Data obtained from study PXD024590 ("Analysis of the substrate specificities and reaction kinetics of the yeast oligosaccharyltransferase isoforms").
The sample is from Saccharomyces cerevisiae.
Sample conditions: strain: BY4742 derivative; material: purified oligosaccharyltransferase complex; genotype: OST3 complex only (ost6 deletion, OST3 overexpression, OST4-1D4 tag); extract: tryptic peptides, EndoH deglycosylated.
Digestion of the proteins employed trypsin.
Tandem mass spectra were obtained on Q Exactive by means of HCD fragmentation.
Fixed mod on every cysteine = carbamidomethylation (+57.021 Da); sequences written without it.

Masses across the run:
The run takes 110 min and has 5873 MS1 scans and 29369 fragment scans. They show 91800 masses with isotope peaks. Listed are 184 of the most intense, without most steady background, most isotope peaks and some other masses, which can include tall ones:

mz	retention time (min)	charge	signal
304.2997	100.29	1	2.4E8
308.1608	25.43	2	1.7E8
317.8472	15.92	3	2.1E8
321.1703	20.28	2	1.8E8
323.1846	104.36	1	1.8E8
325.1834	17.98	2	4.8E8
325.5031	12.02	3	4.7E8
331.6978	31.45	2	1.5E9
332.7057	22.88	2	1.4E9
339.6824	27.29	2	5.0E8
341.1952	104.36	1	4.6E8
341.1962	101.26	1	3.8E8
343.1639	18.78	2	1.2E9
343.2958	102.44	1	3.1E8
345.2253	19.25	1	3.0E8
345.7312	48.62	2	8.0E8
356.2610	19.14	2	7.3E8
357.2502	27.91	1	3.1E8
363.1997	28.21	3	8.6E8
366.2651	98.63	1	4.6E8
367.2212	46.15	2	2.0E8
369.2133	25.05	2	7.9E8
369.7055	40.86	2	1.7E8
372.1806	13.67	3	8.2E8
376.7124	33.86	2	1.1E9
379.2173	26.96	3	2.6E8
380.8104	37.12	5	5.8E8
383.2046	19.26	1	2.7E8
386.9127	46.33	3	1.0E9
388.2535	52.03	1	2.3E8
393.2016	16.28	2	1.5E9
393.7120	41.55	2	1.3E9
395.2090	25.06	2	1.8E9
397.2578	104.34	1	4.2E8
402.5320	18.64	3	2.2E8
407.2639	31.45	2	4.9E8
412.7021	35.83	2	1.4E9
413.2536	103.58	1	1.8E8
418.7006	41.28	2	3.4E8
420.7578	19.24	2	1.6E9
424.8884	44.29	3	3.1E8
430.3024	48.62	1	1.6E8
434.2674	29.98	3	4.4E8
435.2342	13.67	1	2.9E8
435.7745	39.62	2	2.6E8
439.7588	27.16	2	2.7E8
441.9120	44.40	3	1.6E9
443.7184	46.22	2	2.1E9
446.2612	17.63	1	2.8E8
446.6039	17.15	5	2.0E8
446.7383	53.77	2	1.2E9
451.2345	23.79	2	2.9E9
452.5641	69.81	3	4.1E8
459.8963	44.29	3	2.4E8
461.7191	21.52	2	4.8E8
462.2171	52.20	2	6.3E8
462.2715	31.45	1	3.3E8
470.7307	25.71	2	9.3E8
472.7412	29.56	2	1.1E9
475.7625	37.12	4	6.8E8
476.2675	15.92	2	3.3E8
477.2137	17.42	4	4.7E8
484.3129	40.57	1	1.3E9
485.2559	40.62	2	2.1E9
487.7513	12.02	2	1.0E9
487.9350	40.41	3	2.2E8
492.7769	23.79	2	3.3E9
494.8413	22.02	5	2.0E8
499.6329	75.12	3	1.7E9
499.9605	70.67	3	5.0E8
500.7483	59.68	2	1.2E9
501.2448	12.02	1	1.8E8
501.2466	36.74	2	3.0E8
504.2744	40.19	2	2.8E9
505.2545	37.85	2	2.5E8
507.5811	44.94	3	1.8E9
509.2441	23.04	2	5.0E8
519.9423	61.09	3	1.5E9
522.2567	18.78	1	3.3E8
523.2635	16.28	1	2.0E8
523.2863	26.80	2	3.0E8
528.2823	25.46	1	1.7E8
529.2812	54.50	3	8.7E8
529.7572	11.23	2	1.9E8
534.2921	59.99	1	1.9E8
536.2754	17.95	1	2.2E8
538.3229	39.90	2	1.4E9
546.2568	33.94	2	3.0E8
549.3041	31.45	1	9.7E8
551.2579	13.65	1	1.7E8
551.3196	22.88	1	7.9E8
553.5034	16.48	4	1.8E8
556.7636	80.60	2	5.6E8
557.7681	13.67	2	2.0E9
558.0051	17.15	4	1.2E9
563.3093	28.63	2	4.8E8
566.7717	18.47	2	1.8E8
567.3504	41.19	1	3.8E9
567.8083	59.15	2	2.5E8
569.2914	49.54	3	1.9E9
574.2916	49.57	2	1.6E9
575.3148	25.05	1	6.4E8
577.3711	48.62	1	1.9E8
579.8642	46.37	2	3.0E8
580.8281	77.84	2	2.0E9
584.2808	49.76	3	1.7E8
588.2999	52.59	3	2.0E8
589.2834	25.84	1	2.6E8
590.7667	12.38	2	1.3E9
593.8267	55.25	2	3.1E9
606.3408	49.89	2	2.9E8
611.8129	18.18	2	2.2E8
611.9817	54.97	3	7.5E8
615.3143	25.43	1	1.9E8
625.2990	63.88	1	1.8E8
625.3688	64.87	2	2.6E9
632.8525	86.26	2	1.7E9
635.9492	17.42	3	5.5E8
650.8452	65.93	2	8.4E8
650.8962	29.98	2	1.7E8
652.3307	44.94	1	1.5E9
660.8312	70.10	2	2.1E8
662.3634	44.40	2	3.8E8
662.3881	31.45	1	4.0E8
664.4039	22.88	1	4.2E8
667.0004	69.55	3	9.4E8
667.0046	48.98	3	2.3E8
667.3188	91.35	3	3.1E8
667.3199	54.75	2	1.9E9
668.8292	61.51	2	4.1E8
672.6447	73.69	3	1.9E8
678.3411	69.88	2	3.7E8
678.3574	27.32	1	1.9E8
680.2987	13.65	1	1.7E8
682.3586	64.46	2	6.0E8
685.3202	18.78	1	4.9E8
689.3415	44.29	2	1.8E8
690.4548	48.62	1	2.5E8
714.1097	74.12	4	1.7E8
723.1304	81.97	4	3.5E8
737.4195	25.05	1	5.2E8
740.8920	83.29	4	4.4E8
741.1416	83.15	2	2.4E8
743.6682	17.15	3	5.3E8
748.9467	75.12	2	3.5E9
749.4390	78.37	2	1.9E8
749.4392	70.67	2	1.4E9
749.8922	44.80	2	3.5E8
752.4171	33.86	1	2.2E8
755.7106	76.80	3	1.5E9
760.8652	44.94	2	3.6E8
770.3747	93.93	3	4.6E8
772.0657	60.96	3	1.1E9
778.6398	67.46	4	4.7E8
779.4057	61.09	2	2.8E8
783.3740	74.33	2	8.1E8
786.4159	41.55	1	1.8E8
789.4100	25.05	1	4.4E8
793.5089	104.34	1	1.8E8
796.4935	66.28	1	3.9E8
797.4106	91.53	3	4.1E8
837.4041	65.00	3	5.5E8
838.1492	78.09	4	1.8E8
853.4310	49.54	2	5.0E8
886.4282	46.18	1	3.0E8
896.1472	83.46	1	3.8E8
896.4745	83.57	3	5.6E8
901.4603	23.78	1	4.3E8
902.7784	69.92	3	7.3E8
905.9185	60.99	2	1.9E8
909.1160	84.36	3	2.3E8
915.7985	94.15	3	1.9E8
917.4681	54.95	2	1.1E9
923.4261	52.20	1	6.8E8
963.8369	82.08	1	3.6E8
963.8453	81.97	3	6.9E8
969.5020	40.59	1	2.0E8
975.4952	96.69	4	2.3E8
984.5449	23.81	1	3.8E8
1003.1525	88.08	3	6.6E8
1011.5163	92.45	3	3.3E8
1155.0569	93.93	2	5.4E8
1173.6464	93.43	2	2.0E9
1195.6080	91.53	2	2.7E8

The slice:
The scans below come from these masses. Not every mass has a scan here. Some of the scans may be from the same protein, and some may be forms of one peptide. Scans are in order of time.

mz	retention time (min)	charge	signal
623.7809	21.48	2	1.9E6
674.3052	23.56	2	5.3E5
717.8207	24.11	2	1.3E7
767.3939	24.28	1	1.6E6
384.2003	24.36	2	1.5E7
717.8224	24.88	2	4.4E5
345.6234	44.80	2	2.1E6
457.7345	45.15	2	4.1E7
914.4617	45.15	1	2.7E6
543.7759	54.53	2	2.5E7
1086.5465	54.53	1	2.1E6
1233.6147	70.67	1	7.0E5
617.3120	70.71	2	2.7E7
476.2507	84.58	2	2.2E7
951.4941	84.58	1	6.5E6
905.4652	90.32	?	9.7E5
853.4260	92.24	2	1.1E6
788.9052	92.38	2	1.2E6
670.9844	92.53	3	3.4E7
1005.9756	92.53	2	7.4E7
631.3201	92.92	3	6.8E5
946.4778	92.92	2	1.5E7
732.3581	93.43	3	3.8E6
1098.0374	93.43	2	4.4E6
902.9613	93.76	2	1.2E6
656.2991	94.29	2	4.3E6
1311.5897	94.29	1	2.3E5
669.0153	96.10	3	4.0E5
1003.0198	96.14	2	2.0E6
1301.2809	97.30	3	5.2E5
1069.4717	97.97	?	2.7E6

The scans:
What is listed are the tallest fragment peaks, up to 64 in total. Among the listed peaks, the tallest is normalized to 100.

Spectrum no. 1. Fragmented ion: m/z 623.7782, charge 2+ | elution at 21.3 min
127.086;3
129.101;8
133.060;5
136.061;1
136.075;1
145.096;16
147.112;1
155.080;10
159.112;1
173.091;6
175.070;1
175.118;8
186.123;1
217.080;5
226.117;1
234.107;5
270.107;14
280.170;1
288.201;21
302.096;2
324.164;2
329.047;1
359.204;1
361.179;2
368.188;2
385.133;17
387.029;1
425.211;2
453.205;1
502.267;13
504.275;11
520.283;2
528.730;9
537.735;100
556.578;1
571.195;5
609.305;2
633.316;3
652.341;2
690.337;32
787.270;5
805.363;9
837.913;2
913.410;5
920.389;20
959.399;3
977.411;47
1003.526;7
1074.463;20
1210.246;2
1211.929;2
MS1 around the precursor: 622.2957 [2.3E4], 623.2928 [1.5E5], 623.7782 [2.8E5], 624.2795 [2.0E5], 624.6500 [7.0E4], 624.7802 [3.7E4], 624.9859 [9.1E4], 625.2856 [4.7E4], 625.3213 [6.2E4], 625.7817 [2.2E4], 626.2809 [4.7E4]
Best candidate: TAPGDDGESEIR [fairly confident, 90%]
Assignments:
- 175.118: y1
- 288.201: y2
- 504.275: y4
- 633.316: y5
- 690.337: y6
- 805.363: y7
- 920.389: y8
- 977.411: y9
- 1074.463: y10
- 537.735: y10^2
- 173.091: b2
- 959.399: y9-H2O
- 528.730: y10-H2O^2
- 155.080: b2-H2O
- 145.096: a2
- 217.080: int ES
- 226.117: int APG
- 270.107: int PGD
- 302.096: int DGE
- 385.133: int PGDD
- 571.195: int PGDDGE

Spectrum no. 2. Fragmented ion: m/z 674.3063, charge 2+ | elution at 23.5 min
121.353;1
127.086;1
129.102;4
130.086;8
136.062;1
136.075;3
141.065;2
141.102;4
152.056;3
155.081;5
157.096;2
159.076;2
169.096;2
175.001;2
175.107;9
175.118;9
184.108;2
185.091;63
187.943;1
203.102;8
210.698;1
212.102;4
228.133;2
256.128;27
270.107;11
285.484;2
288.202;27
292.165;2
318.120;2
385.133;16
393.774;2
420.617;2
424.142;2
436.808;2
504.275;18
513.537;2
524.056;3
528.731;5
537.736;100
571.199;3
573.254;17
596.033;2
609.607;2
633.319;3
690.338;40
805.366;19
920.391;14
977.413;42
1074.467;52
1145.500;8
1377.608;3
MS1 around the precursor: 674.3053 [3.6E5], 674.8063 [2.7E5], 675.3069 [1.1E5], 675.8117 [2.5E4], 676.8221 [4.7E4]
Compared with scan 1, this peptide measures about 101.06 Da heavier. Shared peaks include scan 1's y4, y5, y6, y7, y8, y9, y10 and y10^2.
Best candidate: TTAPGDDGESEIR [confident, 99%]
Assignments:
- 175.118: y1
- 288.202: y2
- 504.275: y4
- 633.319: y5
- 690.338: y6
- 805.366: y7
- 920.391: y8
- 977.413: y9
- 1074.467: y10
- 537.736: y10^2
- 1145.500: y11
- 573.254: y11^2
- 203.102: b2
- 528.731: y10-H2O^2
- 185.091: b2-H2O
- 256.128: b3-H2O
- 175.107: a2
- 127.086: int PG-CO
- 141.102: int AP-CO
- 155.081: int PG
- 169.096: int AP
- 270.107: int PGD
- 385.133: int PGDD
- 571.199: int PGDDGE

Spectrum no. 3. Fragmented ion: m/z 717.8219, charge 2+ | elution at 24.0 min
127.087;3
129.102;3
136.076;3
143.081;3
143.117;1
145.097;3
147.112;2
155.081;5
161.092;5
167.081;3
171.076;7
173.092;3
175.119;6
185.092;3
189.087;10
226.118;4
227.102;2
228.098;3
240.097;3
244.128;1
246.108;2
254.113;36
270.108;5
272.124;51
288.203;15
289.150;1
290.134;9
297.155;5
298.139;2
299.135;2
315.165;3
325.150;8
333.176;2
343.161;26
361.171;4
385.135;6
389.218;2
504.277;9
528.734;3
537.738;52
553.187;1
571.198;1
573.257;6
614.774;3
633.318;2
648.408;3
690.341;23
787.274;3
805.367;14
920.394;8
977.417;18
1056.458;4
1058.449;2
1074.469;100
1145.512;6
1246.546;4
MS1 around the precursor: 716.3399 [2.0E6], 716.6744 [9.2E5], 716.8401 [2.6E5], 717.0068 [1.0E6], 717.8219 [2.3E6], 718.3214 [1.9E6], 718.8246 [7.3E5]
Relative to scan 2, the neutral mass is about 87.03 Da heavier. The peaks in common include scan 2's y6, y7, y8, y9, y10, y10^2, y11 and y11^2. Shifted by that mass: that scan's b2 to 290.134 (b3 here).
Best candidate: STTAPGDDGESEIR [confident, 99%]
Assignments:
- 175.119: y1
- 288.203: y2
- 504.277: y4
- 633.318: y5
- 690.341: y6
- 805.367: y7
- 920.394: y8
- 977.417: y9
- 1074.469: y10
- 537.738: y10^2
- 1145.512: y11
- 573.257: y11^2
- 1246.546: y12
- 189.087: b2
- 290.134: b3
- 361.171: b4
- 1056.458: y10-H2O
- 528.734: y10-H2O^2
- 614.774: y12-H2O^2
- 171.076: b2-H2O
- 272.124: b3-H2O
- 343.161: b4-H2O
- 161.092: a2
- 333.176: a4
- 127.087: int PG-CO
- 145.097: int TA-CO
- 155.081: int PG
- 173.092: int TA
- 226.118: int APG
- 270.108: int PGD
- 385.135: int PGDD
- 571.198: int PGDDGE

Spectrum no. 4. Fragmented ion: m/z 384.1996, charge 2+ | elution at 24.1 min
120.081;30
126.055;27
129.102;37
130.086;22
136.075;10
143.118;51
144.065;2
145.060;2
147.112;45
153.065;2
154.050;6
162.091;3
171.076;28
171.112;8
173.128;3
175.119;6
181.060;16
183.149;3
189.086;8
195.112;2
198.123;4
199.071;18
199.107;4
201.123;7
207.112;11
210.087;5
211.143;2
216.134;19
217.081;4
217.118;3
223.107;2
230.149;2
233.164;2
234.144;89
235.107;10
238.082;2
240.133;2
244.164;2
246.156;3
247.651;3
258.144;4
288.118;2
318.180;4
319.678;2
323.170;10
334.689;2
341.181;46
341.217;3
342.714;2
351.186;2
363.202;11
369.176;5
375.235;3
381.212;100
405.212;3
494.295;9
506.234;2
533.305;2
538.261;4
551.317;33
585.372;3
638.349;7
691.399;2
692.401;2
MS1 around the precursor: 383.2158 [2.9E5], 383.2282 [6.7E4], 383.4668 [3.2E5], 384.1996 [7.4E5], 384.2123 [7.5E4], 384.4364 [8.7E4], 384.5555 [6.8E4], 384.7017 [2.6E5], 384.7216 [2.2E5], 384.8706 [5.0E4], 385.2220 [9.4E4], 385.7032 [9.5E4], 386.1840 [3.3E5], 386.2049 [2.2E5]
Best candidate: ESGIFSK [confident, 99%]
Assignments:
- 147.112: y1
- 234.144: y2
- 381.212: y3
- 494.295: y4
- 247.651: y4^2
- 551.317: y5
- 638.349: y6
- 319.678: y6^2
- 217.081: b2
- 129.102: y1-H2O
- 130.086: y1-NH3
- 216.134: y2-H2O
- 217.118: y2-NH3
- 363.202: y3-H2O
- 533.305: y5-H2O
- 199.071: b2-H2O
- 369.176: b4-H2O
- 189.086: a2
- 143.118: int GI-CO
- 145.060: int SG
- 171.112: int GI
- 207.112: int FS-CO
- 235.107: int FS
- 240.133: int SGI-H2O
- 258.144: int SGI
- 318.180: int GIF
- 405.212: int SGIF
- 120.081: imm F

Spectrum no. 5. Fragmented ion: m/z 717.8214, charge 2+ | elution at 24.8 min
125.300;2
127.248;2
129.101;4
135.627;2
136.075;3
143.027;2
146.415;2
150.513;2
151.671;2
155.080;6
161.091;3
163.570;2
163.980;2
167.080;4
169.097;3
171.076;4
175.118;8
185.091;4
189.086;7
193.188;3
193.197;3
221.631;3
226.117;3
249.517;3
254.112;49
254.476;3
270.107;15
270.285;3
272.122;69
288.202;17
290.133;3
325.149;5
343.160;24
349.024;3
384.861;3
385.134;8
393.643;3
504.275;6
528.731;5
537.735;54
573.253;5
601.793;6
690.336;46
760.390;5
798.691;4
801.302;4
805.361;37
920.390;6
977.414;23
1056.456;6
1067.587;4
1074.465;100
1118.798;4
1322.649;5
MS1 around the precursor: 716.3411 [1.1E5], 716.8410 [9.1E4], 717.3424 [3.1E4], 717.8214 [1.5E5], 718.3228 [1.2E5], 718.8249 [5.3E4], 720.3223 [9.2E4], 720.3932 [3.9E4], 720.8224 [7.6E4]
Same precursor as scan 3. The peaks in common include scan 3's y4, y6, y7, y8, y9, y10, y10^2 and y11^2.
Best candidate: STTAPGDDGESEIR [confident, 99%]
Assignments:
- 175.118: y1
- 288.202: y2
- 504.275: y4
- 690.336: y6
- 805.361: y7
- 920.390: y8
- 977.414: y9
- 1074.465: y10
- 537.735: y10^2
- 573.253: y11^2
- 189.086: b2
- 290.133: b3
- 1056.456: y10-H2O
- 528.731: y10-H2O^2
- 171.076: b2-H2O
- 272.122: b3-H2O
- 343.160: b4-H2O
- 161.091: a2
- 155.080: int PG
- 169.097: int AP
- 226.117: int APG
- 270.107: int PGD
- 385.134: int PGDD

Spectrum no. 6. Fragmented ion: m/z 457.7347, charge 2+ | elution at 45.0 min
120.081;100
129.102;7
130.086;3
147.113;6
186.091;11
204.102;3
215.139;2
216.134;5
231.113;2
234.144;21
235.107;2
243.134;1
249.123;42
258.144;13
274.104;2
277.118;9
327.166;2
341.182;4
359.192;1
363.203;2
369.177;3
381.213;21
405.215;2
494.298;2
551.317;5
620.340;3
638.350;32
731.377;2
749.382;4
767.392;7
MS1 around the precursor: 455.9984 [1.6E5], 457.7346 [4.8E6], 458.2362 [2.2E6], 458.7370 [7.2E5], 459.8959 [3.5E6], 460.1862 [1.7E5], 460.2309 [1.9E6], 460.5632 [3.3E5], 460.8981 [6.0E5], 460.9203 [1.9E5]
Against scan 4, the neutral mass is about 147.07 Da heavier. Recurring here: that scan's y1, y2, y3, y4, y5 and y6.
Best candidate: FESGIFSK [confident, 99%]
Assignments:
- 147.113: y1
- 234.144: y2
- 381.213: y3
- 494.298: y4
- 551.317: y5
- 638.350: y6
- 767.392: y7
- 277.118: b2
- 129.102: y1-H2O
- 130.086: y1-NH3
- 216.134: y2-H2O
- 363.203: y3-H2O
- 620.340: y6-H2O
- 749.382: y7-H2O
- 249.123: a2
- 235.107: int FS
- 258.144: int SGI
- 274.104: int ESG
- 405.215: int SGIF
- 120.081: imm F

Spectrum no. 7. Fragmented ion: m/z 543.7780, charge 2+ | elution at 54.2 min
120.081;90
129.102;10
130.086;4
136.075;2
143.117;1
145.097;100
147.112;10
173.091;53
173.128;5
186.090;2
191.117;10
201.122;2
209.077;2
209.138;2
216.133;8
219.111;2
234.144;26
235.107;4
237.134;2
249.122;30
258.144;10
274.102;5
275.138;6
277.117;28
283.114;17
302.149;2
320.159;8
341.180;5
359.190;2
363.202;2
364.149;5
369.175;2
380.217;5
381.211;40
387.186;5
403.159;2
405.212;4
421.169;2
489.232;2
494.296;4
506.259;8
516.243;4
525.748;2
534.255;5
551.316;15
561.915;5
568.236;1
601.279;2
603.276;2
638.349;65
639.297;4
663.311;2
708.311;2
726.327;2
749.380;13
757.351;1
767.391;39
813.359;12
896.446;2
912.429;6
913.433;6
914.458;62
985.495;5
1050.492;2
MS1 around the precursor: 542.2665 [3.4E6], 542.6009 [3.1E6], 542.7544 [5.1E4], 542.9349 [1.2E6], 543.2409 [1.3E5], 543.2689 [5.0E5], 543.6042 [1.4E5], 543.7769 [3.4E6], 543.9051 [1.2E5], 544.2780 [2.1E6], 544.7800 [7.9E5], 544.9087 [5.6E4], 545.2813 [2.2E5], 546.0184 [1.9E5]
Against scan 6, this peptide measures about 172.09 Da heavier. Recurring here: that scan's y1, y2, y3, y4, y5, y6 and y7.
Best candidate: TAFESGIFSK [confident, 99%]
Assignments:
- 147.112: y1
- 234.144: y2
- 381.211: y3
- 494.296: y4
- 551.316: y5
- 638.349: y6
- 767.391: y7
- 914.458: y8
- 985.495: y9
- 173.091: b2
- 320.159: b3
- 129.102: y1-H2O
- 130.086: y1-NH3
- 216.133: y2-H2O
- 363.202: y3-H2O
- 749.380: y7-H2O
- 896.446: y8-H2O
- 302.149: b3-H2O
- 145.097: a2
- 191.117: int AF-CO
- 219.111: int AF
- 235.107: int FS
- 249.122: int FE-CO
- 258.144: int SGI
- 274.102: int ESG
- 277.117: int FE
- 364.149: int FES
- 387.186: int ESGI
- 405.212: int SGIF
- 421.169: int FESG
- 120.081: imm F

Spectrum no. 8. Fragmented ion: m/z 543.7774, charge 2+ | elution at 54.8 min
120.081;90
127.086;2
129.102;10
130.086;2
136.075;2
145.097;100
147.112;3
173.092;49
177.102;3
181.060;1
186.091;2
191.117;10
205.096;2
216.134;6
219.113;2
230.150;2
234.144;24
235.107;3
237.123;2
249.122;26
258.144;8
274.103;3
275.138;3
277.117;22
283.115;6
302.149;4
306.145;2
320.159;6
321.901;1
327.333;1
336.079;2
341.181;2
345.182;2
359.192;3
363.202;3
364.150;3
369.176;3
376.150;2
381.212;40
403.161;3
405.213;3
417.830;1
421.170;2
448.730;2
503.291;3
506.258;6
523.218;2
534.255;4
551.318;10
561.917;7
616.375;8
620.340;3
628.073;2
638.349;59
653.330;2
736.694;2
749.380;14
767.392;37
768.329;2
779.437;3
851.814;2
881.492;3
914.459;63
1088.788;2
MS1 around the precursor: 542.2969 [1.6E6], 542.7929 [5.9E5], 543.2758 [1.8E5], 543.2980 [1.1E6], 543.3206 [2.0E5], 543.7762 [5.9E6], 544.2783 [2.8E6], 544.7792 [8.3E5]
The same precursor as scan 7. The peaks in common include scan 7's b3, y1, y2, y3, y5, y6, y7 and y8.
Best candidate: TAFESGIFSK [confident, 99%]
Assignments:
- 147.112: y1
- 234.144: y2
- 381.212: y3
- 551.318: y5
- 638.349: y6
- 767.392: y7
- 914.459: y8
- 173.092: b2
- 320.159: b3
- 129.102: y1-H2O
- 130.086: y1-NH3
- 216.134: y2-H2O
- 363.202: y3-H2O
- 620.340: y6-H2O
- 749.380: y7-H2O
- 448.730: y8-H2O^2
- 302.149: b3-H2O
- 145.097: a2
- 191.117: int AF-CO
- 219.113: int AF
- 235.107: int FS
- 249.122: int FE-CO
- 258.144: int SGI
- 274.103: int ESG
- 277.117: int FE
- 364.150: int FES
- 405.213: int SGIF
- 421.170: int FESG
- 120.081: imm F

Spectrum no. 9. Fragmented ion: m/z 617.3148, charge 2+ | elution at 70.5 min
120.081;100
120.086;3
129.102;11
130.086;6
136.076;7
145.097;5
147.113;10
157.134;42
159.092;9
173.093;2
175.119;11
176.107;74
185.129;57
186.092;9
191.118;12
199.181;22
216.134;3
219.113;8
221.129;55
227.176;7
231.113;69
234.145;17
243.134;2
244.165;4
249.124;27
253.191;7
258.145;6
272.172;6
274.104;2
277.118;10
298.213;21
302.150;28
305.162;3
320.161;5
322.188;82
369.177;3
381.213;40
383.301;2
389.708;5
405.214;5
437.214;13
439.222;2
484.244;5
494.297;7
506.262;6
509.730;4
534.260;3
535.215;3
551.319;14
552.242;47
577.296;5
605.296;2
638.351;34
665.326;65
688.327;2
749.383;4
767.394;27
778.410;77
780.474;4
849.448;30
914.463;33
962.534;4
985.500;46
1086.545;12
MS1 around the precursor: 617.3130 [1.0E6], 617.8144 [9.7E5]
Compared with scan 7, the neutral mass is about 147.07 Da heavier. Shared peaks include scan 7's y2, y3, y4, y5, y6, y7, y8 and y9. Moved by the same mass: that scan's b2 to 320.161 (b3 here).
Best candidate: FTAFESGIFSK [fairly confident, 90%]
Assignments:
- 147.113: y1
- 234.145: y2
- 381.213: y3
- 494.297: y4
- 551.319: y5
- 638.351: y6
- 767.394: y7
- 914.463: y8
- 985.500: y9
- 1086.545: y10
- 249.124: b2
- 320.161: b3
- 129.102: y1-H2O
- 130.086: y1-NH3
- 216.134: y2-H2O
- 749.383: y7-H2O
- 484.244: y9-H2O^2
- 231.113: b2-H2O
- 302.150: b3-H2O
- 221.129: a2
- 145.097: int TA-CO
- 173.093: int TA
- 191.118: int AF-CO
- 219.113: int AF
- 258.145: int SGI
- 274.104: int ESG
- 277.118: int FE
- 405.214: int SGIF
- 120.081: imm F

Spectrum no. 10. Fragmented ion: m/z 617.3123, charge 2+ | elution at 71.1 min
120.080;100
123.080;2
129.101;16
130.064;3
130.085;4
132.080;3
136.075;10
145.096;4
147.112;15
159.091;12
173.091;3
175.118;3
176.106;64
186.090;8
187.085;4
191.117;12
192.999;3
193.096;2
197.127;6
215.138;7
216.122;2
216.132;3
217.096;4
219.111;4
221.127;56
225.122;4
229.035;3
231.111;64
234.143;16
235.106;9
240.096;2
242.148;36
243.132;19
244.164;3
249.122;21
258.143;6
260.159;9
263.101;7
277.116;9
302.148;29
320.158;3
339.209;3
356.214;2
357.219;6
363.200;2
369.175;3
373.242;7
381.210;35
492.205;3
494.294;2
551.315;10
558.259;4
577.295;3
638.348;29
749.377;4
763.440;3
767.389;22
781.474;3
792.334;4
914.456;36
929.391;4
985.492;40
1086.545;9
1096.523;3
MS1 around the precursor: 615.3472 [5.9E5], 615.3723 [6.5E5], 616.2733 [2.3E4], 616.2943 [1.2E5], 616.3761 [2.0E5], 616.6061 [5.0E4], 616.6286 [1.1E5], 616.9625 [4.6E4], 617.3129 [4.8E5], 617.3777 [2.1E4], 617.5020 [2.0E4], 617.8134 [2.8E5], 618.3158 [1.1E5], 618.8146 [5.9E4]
The same precursor as scan 9. The peaks in common include scan 9's y3, y4, y5, y6, y7, y8, y9 and y10.
Best candidate: FTAFESGIFSK [confident, 99%]
Assignments:
- 147.112: y1
- 234.143: y2
- 381.210: y3
- 494.294: y4
- 551.315: y5
- 638.348: y6
- 767.389: y7
- 914.456: y8
- 985.492: y9
- 1086.545: y10
- 249.122: b2
- 320.158: b3
- 129.101: y1-H2O
- 130.085: y1-NH3
- 216.132: y2-H2O
- 363.200: y3-H2O
- 749.377: y7-H2O
- 231.111: b2-H2O
- 302.148: b3-H2O
- 221.127: a2
- 145.096: int TA-CO
- 173.091: int TA
- 191.117: int AF-CO
- 217.096: int FS-H2O
- 219.111: int AF
- 235.106: int FS
- 258.143: int SGI
- 277.116: int FE
- 120.080: imm F

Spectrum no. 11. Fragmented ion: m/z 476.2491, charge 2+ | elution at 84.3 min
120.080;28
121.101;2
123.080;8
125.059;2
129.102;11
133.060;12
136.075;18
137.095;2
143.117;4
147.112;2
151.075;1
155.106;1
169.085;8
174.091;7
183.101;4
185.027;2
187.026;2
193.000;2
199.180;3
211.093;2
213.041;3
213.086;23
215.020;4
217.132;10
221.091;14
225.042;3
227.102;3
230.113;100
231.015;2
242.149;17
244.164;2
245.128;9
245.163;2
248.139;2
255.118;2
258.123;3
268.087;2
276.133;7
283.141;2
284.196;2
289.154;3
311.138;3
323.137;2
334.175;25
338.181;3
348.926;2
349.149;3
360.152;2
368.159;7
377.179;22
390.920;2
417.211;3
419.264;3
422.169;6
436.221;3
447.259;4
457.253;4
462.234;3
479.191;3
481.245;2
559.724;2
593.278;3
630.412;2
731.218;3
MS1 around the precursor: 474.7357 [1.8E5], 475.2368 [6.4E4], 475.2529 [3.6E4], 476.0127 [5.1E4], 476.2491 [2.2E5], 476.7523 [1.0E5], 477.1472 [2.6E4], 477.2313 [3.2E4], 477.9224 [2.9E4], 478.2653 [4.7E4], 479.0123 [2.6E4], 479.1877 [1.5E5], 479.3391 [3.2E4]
Best candidate: YGIIQFPN [confident, 99%]
Assignments:
- 133.060: y1
- 230.113: y2
- 377.179: y3
- 221.091: b2
- 334.175: b3
- 447.259: b4
- 213.086: y2-NH3
- 360.152: y3-NH3
- 419.264: a4
- 217.132: int FP-CO
- 242.149: int IQ
- 245.128: int FP
- 248.139: int QF-CO
- 276.133: int QF
- 284.196: int GII
- 120.080: imm F
- 136.075: imm Y

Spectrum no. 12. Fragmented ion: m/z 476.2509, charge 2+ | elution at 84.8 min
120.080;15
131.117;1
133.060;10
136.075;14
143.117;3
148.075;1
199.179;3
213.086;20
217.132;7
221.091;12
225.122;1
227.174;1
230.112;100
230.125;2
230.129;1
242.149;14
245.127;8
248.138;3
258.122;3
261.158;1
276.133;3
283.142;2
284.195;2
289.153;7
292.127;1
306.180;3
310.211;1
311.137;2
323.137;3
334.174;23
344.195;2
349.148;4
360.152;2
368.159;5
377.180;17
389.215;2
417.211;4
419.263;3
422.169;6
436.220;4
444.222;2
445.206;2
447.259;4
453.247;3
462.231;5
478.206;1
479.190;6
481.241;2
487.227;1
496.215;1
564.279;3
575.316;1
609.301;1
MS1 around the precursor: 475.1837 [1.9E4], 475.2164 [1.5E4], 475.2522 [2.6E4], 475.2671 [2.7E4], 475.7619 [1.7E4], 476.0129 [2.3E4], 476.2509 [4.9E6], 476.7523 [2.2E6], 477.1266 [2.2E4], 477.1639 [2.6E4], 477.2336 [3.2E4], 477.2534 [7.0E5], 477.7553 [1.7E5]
The same precursor as scan 11. Shared peaks include that scan's b2, b3, b4, y1, y2 and y3.
Best candidate: YGIIQFPN [confident, 99%]
Assignments:
- 133.060: y1
- 230.112: y2
- 377.180: y3
- 221.091: b2
- 334.174: b3
- 447.259: b4
- 575.316: b5
- 213.086: y2-NH3
- 360.152: y3-NH3
- 487.227: y4-H2O
- 306.180: a3
- 419.263: a4
- 199.179: int II-CO
- 217.132: int FP-CO
- 227.174: int II
- 242.149: int IQ
- 245.127: int FP
- 248.138: int QF-CO
- 276.133: int QF
- 284.195: int GII
- 389.215: int IQF
- 120.080: imm F
- 136.075: imm Y

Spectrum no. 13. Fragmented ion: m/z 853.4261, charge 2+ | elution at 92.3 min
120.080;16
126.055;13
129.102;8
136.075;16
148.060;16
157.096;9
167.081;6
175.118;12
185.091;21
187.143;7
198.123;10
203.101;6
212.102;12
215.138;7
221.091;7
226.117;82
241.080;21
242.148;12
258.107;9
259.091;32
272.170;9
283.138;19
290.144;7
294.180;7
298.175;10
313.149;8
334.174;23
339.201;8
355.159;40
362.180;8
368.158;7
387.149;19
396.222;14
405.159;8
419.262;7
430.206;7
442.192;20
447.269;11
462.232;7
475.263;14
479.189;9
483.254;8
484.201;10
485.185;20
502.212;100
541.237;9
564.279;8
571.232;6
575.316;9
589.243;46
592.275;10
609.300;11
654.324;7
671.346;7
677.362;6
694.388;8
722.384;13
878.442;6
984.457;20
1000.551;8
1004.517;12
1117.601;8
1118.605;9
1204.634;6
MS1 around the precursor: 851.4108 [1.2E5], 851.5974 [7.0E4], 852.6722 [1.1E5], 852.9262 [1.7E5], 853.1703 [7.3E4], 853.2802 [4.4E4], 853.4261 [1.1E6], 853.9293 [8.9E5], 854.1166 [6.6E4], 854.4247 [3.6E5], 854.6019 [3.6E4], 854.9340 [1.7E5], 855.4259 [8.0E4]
Relative to scan 12, the neutral mass is about 754.35 Da heavier. Recurring here: scan 12's b2, b3 and b5. Moved by the same mass: that scan's y2 to 984.457 (y9 here).
Best candidate: YGIIQFPNAISPQEE [confident, 99%]
Assignments:
- 148.060: y1
- 405.159: y3
- 502.212: y4
- 589.243: y5
- 984.457: y9
- 221.091: b2
- 334.174: b3
- 575.316: b5
- 722.384: b6
- 1004.517: b9
- 1117.601: b10
- 1204.634: b11
- 259.091: y2-H2O
- 387.149: y3-H2O
- 484.201: y4-H2O
- 485.185: y4-NH3
- 571.232: y5-H2O
- 694.388: a6
- 157.096: int SP-CO
- 167.081: int SP-H2O
- 185.091: int SP
- 198.123: int PQ-CO
- 212.102: int PN
- 226.117: int PQ
- 242.148: int IQ
- 258.107: int QE
- 283.138: int PNA
- 298.175: int ISP
- 313.149: int SPQ
- 355.159: int PQE
- 396.222: int PNAI
- 430.206: int FPNA
- 442.192: int SPQE
- 483.254: int PNAIS
- 120.080: imm F
- 136.075: imm Y
- 1118.605: b10 13C

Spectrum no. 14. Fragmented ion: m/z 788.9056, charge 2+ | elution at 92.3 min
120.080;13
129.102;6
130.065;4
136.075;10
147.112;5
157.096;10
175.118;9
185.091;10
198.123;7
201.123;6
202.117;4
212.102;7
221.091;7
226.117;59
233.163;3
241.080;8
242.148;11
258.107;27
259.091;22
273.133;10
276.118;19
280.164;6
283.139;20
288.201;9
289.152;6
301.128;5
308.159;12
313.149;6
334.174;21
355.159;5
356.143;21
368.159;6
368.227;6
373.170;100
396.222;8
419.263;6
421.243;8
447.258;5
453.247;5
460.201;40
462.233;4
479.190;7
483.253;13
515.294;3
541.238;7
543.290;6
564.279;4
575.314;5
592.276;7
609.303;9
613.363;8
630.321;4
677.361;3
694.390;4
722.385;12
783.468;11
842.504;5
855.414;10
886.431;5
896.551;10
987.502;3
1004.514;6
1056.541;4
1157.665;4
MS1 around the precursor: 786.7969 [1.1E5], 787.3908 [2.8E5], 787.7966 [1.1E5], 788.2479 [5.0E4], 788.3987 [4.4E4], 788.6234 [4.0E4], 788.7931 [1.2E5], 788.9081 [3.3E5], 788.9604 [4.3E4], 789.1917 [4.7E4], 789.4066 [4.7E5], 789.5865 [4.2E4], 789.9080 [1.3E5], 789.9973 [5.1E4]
Relative to scan 13, this peptide measures about 129.04 Da lighter. Shared peaks include scan 13's b2, b3, b5, b6 and b9. Moved by the same mass: scan 13's y3 to 276.118 (y2 here), y4 to 373.170 (y3 here), y5 to 460.201 (y4 here), y9 to 855.414 (y8 here).
Best candidate: YGIIQFPNAISPQE [confident, 99%]
Assignments:
- 276.118: y2
- 373.170: y3
- 460.201: y4
- 855.414: y8
- 221.091: b2
- 334.174: b3
- 447.258: b4
- 575.314: b5
- 722.385: b6
- 1004.514: b9
- 258.107: y2-H2O
- 259.091: y2-NH3
- 355.159: y3-H2O
- 356.143: y3-NH3
- 419.263: a4
- 694.390: a6
- 157.096: int SP-CO
- 185.091: int SP
- 198.123: int PQ-CO
- 201.123: int IS
- 212.102: int PN
- 226.117: int PQ
- 242.148: int IQ
- 283.139: int PNA
- 313.149: int SPQ
- 396.222: int PNAI
- 483.253: int PNAIS
- 120.080: imm F
- 136.075: imm Y

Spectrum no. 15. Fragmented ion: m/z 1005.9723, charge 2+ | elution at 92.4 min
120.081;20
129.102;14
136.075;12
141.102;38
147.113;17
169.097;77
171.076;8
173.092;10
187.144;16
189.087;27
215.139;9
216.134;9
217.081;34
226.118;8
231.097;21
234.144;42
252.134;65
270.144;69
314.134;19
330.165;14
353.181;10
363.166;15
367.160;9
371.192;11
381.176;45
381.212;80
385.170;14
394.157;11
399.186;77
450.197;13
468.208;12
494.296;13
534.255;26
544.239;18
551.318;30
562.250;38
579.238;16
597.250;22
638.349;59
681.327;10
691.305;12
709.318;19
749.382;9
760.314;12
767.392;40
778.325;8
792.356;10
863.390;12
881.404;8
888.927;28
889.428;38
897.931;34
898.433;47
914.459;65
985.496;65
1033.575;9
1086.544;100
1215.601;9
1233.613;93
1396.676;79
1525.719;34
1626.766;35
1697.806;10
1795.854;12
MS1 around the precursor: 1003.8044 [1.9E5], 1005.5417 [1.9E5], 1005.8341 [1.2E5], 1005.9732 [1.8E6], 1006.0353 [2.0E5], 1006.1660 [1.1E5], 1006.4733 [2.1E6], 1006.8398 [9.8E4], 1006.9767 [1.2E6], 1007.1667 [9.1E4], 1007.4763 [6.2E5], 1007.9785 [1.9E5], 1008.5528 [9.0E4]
Compared with scan 9, the neutral mass is about 777.32 Da heavier. Recurring here: scan 9's y3, y4, y5, y6, y7, y8, y9 and y10.
Best candidate: SEPATEYFTAFESGIFSK [confident, 99%]
Assignments:
- 147.113: y1
- 234.144: y2
- 381.212: y3
- 494.296: y4
- 551.318: y5
- 638.349: y6
- 767.392: y7
- 914.459: y8
- 985.496: y9
- 1086.544: y10
- 1233.613: y11
- 1396.676: y12
- 1525.719: y13
- 1626.766: y14
- 1697.806: y15
- 897.931: y16^2
- 217.081: b2
- 314.134: b3
- 385.170: b4
- 778.325: b7
- 129.102: y1-H2O
- 216.134: y2-H2O
- 749.382: y7-H2O
- 1215.601: y11-H2O
- 888.927: y16-H2O^2
- 367.160: b4-H2O
- 468.208: b5-H2O
- 597.250: b6-H2O
- 760.314: b7-H2O
- 189.087: a2
- 141.102: int PA-CO
- 169.097: int PA
- 173.092: int AT
- 231.097: int TE
- 252.134: int PAT-H2O
- 270.144: int PAT
- 394.157: int TEY
- 399.186: int EPAT
- 562.250: int PATEY
- 709.318: int PATEYF
- 120.081: imm F
- 136.075: imm Y
- 889.428: y16-H2O^2 13C
- 898.433: y16^2 13C

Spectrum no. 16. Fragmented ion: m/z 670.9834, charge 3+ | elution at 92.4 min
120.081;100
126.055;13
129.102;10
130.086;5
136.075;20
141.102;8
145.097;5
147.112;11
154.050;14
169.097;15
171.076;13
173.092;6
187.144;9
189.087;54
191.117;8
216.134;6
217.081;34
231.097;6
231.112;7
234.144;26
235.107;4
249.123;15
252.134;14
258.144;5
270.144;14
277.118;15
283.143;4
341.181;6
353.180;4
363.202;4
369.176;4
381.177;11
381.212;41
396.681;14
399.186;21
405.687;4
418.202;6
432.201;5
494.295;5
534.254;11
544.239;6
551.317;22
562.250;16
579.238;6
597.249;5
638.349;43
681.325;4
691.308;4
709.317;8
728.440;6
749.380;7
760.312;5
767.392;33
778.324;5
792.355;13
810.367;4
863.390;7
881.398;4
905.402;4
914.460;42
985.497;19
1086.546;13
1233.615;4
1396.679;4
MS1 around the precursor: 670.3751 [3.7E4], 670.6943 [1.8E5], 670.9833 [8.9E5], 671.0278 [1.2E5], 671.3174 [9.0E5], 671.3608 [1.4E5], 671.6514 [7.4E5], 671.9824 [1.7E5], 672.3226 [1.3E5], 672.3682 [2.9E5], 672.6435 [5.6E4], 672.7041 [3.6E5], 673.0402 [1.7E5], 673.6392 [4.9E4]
The same neutral mass as scan 15, in a different charge state and at about the same time. The peaks in common include that scan's y5, y6, y7, y8, y9, y10, y11 and y12.
Best candidate: SEPATEYFTAFESGIFSK [confident, 99%]
Assignments:
- 147.112: y1
- 234.144: y2
- 381.212: y3
- 494.295: y4
- 551.317: y5
- 638.349: y6
- 767.392: y7
- 914.460: y8
- 985.497: y9
- 1086.546: y10
- 1233.615: y11
- 1396.679: y12
- 217.081: b2
- 778.324: b7
- 129.102: y1-H2O
- 130.086: y1-NH3
- 216.134: y2-H2O
- 363.202: y3-H2O
- 749.380: y7-H2O
- 597.249: b6-H2O
- 760.312: b7-H2O
- 189.087: a2
- 141.102: int PA-CO
- 145.097: int AT-CO
- 169.097: int PA
- 173.092: int AT
- 231.097: int TE
- 231.112: int FT-H2O
- 235.107: int FS
- 249.123: int FT
- 252.134: int PAT-H2O
- 258.144: int SGI
- 270.144: int PAT
- 277.118: int FE
- 399.186: int EPAT
- 562.250: int PATEY
- 709.317: int PATEYF
- 120.081: imm F
- 136.075: imm Y

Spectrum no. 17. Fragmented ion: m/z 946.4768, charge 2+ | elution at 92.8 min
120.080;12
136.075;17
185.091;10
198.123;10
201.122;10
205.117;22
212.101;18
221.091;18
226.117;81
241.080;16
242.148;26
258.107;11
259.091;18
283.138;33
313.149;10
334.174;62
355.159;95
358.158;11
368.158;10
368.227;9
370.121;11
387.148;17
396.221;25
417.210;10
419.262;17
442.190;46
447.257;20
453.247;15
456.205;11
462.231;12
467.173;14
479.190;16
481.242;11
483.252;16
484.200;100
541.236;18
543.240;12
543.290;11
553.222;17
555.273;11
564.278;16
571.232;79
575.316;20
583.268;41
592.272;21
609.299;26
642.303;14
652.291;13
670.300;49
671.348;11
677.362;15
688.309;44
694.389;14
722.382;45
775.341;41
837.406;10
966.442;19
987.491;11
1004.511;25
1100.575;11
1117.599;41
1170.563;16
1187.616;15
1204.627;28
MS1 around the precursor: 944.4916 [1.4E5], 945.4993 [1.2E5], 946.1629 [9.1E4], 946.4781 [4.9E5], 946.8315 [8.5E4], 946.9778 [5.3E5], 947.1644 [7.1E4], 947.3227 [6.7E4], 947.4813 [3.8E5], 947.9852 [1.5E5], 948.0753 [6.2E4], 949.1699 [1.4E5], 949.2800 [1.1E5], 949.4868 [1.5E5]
Compared with scan 13, the neutral mass is about 186.10 Da heavier. Recurring here: scan 13's b2, b3, b5, b6, b9, b10 and b11. Shifted by that mass: scan 13's y4 to 688.309 (y6 here), y5 to 775.341 (y7 here), y9 to 1170.563 (y11 here).
Best candidate: YGIIQFPNAISPQEEVS [confident, 99%]
Assignments:
- 205.117: y2
- 688.309: y6
- 775.341: y7
- 1170.563: y11
- 221.091: b2
- 334.174: b3
- 447.257: b4
- 575.316: b5
- 722.382: b6
- 1004.511: b9
- 1117.599: b10
- 1204.627: b11
- 670.300: y6-H2O
- 987.491: b9-NH3
- 1100.575: b10-NH3
- 419.262: a4
- 694.389: a6
- 283.138: int PNA
- 313.149: int SPQ
- 355.159: int PQE
- 358.158: int EEV
- 387.148: int QEE
- 396.221: int PNAI
- 442.190: int SPQE
- 483.252: int PNAIS
- 484.200: int PQEE
- 583.268: int PQEEV
- 120.080: imm F
- 136.075: imm Y

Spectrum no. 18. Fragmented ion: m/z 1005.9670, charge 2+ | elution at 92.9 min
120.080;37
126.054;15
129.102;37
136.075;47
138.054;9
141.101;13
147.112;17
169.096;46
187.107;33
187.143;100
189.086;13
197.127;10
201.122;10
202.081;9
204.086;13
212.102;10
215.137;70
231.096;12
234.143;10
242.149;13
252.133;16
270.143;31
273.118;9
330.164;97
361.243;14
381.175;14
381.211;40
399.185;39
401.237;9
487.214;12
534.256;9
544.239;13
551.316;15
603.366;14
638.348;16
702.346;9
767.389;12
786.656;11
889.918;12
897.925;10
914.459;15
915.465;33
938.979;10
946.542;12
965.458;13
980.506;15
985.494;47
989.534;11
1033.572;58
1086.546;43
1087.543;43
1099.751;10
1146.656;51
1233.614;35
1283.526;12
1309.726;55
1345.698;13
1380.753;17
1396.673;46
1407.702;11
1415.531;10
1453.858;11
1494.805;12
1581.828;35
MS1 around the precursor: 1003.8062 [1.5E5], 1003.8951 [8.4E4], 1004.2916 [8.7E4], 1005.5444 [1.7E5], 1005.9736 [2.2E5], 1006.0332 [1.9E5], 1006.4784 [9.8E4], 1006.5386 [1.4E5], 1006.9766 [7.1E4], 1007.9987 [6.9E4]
The same neutral mass as scan 16, at another charge. Recurring here: that scan's y5, y6, y7, y8, y9, y10, y11 and y12.
Best candidate: SEPATEYFTAFESGIFSK [confident, 99%]
Assignments:
- 147.112: y1
- 234.143: y2
- 381.211: y3
- 551.316: y5
- 638.348: y6
- 767.389: y7
- 914.459: y8
- 985.494: y9
- 1086.546: y10
- 1233.614: y11
- 1396.673: y12
- 897.925: y16^2
- 129.102: y1-H2O
- 189.086: a2
- 252.133: int PAT-H2O
- 270.143: int PAT
- 399.185: int EPAT
- 120.080: imm F
- 136.075: imm Y
- 1087.543: y10 13C

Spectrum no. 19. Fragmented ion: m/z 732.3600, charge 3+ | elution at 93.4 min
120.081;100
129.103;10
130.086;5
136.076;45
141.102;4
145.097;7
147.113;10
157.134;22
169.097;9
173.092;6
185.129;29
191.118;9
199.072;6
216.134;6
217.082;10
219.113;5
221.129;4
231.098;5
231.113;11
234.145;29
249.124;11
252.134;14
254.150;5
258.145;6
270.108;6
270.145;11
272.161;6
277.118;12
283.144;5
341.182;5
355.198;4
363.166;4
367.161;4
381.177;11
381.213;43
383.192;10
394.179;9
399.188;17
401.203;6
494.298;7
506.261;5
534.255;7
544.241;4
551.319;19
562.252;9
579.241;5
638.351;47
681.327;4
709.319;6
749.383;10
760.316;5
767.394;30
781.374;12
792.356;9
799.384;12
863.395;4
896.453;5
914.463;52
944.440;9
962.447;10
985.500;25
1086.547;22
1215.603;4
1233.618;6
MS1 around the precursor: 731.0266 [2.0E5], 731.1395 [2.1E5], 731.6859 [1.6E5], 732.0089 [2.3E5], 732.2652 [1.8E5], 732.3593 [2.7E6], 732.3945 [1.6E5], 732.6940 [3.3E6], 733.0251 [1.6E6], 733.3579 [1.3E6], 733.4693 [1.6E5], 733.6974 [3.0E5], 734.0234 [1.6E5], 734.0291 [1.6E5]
Relative to scan 15, the neutral mass is about 184.13 Da heavier. Recurring here: that scan's y4, y5, y6, y7, y8, y9, y10 and y11. Moved by the same mass: scan 15's b2 to 401.203 (b4 here), b7 to 962.447 (b9 here).
Best candidate: IASEPATEYFTAFESGIFSK [confident, 99%]
Assignments:
- 147.113: y1
- 234.145: y2
- 381.213: y3
- 494.298: y4
- 551.319: y5
- 638.351: y6
- 767.394: y7
- 914.463: y8
- 985.500: y9
- 1086.547: y10
- 1233.618: y11
- 185.129: b2
- 272.161: b3
- 401.203: b4
- 799.384: b8
- 962.447: b9
- 129.103: y1-H2O
- 130.086: y1-NH3
- 216.134: y2-H2O
- 749.383: y7-H2O
- 896.453: y8-H2O
- 1215.603: y11-H2O
- 254.150: b3-H2O
- 383.192: b4-H2O
- 781.374: b8-H2O
- 944.440: b9-H2O
- 157.134: a2
- 141.102: int PA-CO
- 145.097: int AT-CO
- 169.097: int PA
- 173.092: int AT
- 191.118: int AF-CO
- 199.072: int SE-H2O
- 217.082: int SE
- 219.113: int AF
- 221.129: int FT-CO
- 231.098: int TE
- 231.113: int FT-H2O
- 249.124: int FT
- 252.134: int PAT-H2O
- 258.145: int SGI
- 270.145: int PAT
- 277.118: int FE
- 399.188: int EPAT
- 562.252: int PATEY
- 709.319: int PATEYF
- 120.081: imm F
- 136.076: imm Y

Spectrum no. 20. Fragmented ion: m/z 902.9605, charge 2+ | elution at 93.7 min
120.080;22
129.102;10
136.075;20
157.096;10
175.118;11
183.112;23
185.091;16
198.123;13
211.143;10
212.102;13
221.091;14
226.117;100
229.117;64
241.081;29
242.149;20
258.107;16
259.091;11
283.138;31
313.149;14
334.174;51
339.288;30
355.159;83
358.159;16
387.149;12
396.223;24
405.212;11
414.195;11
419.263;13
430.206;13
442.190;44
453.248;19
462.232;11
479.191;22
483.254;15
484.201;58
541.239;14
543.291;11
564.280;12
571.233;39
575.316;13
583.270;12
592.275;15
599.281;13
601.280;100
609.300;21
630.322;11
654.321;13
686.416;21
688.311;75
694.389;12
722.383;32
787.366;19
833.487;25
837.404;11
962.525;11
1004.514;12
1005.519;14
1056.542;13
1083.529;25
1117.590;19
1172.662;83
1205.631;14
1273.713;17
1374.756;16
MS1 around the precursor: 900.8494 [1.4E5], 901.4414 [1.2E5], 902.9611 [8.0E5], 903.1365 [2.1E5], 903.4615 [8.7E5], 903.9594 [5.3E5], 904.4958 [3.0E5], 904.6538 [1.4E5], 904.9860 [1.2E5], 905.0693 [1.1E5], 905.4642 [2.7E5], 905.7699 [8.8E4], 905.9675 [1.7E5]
Compared with scan 17, the neutral mass is about 87.03 Da lighter. The peaks in common include scan 17's b2, b3, b5, b6, b9 and b10. Shifted by that mass: scan 17's y6 to 601.280 (y5 here), y7 to 688.311 (y6 here), y11 to 1083.529 (y10 here).
Best candidate: YGIIQFPNAISPQEEV [fairly confident, 90%]
Assignments:
- 601.280: y5
- 688.311: y6
- 1083.529: y10
- 221.091: b2
- 334.174: b3
- 575.316: b5
- 722.383: b6
- 1004.514: b9
- 1117.590: b10
- 229.117: y2-H2O
- 358.159: y3-H2O
- 583.270: y5-H2O
- 694.389: a6
- 283.138: int PNA
- 313.149: int SPQ
- 355.159: int PQE
- 387.149: int QEE
- 396.223: int PNAI
- 430.206: int FPNA
- 442.190: int SPQE
- 483.254: int PNAIS
- 484.201: int PQEE
- 120.080: imm F
- 136.075: imm Y
- 1005.519: b9 13C

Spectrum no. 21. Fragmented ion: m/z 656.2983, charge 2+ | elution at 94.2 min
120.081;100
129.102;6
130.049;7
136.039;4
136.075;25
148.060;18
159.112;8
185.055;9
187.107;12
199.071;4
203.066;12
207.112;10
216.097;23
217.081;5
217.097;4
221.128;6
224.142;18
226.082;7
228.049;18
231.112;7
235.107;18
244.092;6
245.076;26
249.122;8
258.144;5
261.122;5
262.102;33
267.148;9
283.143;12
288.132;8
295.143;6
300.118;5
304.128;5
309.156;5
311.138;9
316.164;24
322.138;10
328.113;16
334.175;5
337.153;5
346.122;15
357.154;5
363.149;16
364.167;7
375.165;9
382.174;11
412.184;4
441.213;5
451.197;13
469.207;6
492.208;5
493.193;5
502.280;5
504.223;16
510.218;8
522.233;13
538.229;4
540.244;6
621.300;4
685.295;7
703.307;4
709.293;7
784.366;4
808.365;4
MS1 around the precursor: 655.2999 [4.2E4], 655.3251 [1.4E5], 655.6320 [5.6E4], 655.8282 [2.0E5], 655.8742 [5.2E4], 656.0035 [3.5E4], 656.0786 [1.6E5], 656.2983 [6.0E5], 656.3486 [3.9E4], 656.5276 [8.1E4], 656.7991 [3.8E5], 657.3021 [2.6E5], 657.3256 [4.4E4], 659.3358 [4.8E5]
Best candidate: VSFFSAYFTNE [confident, 99%]
Assignments:
- 148.060: y1
- 262.102: y2
- 363.149: y3
- 510.218: y4
- 187.107: b2
- 334.175: b3
- 130.049: y1-H2O
- 244.092: y2-H2O
- 245.076: y2-NH3
- 346.122: y3-NH3
- 492.208: y4-H2O
- 493.193: y4-NH3
- 316.164: b3-H2O
- 621.300: b6-H2O
- 784.366: b7-H2O
- 159.112: a2
- 207.112: int SF-CO
- 216.097: int TN
- 217.097: int SF-H2O
- 221.128: int FT-CO
- 231.112: int FT-H2O
- 235.107: int SF
- 249.122: int FT
- 267.148: int FF-CO
- 283.143: int YF-CO
- 295.143: int FF
- 304.128: int SAY-H2O
- 311.138: int YF
- 322.138: int SAY
- 364.167: int SFF-H2O
- 382.174: int SFF
- 412.184: int YFT
- 469.207: int SFFS
- 120.081: imm F
- 136.075: imm Y

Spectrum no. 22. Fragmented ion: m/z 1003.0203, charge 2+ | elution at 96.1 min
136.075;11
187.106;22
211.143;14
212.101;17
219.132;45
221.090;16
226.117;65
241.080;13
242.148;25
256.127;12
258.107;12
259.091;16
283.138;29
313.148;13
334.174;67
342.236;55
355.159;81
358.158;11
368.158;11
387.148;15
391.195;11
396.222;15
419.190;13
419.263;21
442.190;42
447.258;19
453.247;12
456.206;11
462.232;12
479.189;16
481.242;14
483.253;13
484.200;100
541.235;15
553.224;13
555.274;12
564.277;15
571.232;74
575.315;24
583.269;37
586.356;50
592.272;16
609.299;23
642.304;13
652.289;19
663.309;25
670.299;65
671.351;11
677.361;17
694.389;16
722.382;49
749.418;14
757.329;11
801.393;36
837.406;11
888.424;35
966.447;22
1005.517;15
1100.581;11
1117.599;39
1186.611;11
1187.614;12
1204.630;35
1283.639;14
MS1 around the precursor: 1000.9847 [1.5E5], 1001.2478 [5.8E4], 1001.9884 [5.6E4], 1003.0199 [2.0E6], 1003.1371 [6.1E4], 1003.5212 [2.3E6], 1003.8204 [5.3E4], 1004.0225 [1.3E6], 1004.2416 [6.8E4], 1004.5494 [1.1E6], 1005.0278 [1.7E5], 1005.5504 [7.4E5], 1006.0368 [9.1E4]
Compared with scan 17, the neutral mass is about 113.09 Da heavier. Recurring here: scan 17's b2, b3, b4, b5, b6, b10 and b11. Shifted by that mass: scan 17's y6 to 801.393 (y7 here), y7 to 888.424 (y8 here), y11 to 1283.639 (y12 here).
Best candidate: YGIIQFPNAISPQEEVSL [confident, 99%]
Assignments:
- 219.132: y2
- 801.393: y7
- 888.424: y8
- 1283.639: y12
- 221.090: b2
- 334.174: b3
- 447.258: b4
- 575.315: b5
- 722.382: b6
- 1117.599: b10
- 1204.630: b11
- 1186.611: b11-H2O
- 419.263: a4
- 694.389: a6
- 283.138: int PNA
- 313.148: int SPQ
- 355.159: int PQE
- 358.158: int EEV
- 387.148: int QEE
- 396.222: int PNAI
- 442.190: int SPQE
- 483.253: int PNAIS
- 484.200: int PQEE
- 583.269: int PQEEV
- 670.299: int PQEEVS
- 136.075: imm Y
- 1187.614: b11-H2O 13C

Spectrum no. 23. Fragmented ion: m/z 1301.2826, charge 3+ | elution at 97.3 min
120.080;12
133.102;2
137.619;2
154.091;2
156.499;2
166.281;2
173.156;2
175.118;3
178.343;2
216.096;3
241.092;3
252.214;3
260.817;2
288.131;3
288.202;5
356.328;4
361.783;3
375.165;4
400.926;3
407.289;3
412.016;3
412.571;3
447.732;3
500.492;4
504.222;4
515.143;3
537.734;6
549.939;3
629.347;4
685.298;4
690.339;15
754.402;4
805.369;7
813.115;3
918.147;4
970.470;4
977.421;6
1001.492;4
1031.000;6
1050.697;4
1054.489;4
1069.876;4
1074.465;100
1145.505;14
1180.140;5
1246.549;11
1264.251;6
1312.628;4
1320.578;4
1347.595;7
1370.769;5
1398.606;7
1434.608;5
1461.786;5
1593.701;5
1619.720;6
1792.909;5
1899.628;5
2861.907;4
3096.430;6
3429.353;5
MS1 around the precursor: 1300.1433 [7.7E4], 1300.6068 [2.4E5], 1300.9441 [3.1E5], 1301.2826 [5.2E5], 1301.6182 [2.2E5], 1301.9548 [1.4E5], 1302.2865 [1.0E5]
Best candidate: VSFFSAYFTNEATFLNSQLLANSTTAPGDDGESEIR via the M+2 peak [leaning, 80%]
Assignments:
- 175.118: y1
- 288.202: y2
- 690.339: y6
- 805.369: y7
- 977.421: y9
- 1074.465: y10
- 537.734: y10^2
- 1145.505: y11
- 1246.549: y12
- 1347.595: y13
- 1619.720: y16
- 216.096: int TN
- 120.080: imm F

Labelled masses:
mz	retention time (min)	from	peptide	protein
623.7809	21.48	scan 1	TAPGDDGESEIR	OST1
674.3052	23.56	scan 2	TTAPGDDGESEIR	OST1
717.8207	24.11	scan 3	STTAPGDDGESEIR	OST1
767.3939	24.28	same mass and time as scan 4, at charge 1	ESGIFSK	OST1
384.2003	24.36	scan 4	ESGIFSK	OST1
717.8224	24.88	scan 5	STTAPGDDGESEIR	OST1
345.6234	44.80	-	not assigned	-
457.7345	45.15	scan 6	FESGIFSK	OST1
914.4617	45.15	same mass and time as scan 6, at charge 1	FESGIFSK	OST1
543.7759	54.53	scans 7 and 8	TAFESGIFSK	OST1
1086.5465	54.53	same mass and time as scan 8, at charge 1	TAFESGIFSK	OST1
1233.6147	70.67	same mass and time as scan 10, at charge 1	FTAFESGIFSK	OST1
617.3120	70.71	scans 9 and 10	FTAFESGIFSK	OST1
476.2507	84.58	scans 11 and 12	YGIIQFPN	OST1
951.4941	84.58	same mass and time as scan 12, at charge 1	YGIIQFPN	OST1
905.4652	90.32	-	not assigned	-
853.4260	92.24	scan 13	YGIIQFPNAISPQEE	OST1
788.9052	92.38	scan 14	YGIIQFPNAISPQE	OST1
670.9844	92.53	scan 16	SEPATEYFTAFESGIFSK	OST1
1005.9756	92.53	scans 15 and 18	SEPATEYFTAFESGIFSK	OST1
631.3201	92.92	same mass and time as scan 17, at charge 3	YGIIQFPNAISPQEEVS	OST1
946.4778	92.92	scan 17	YGIIQFPNAISPQEEVS	OST1
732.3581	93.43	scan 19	IASEPATEYFTAFESGIFSK	OST1
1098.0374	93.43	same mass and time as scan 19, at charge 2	IASEPATEYFTAFESGIFSK	OST1
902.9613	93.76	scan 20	YGIIQFPNAISPQEEV	OST1
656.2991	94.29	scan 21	VSFFSAYFTNE	OST1
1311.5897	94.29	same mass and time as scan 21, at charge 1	VSFFSAYFTNE	OST1
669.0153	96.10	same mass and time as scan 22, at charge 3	YGIIQFPNAISPQEEVSL	OST1
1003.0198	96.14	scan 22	YGIIQFPNAISPQEEVSL	OST1
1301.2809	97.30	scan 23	VSFFSAYFTNEATFLNSQLLANSTTAPGDDGESEIR via the M+2 peak (uncertain)	OST1, if the peptide is right
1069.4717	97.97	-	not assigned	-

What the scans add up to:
- Scans 1, 2, 3, 4, 5, 6, 7, 8, 9, 10, 11, 12, 13, 14, 15, 16, 17, 18, 19, 20, 21 and 22: 16 peptides of Dolichyl-diphosphooligosaccharide--protein glycosyltransferase subunit 1 (OST1, P41543). These scans cover residues 58-88 and 100-131 of its 476 residues. Scan 23 may belong here too.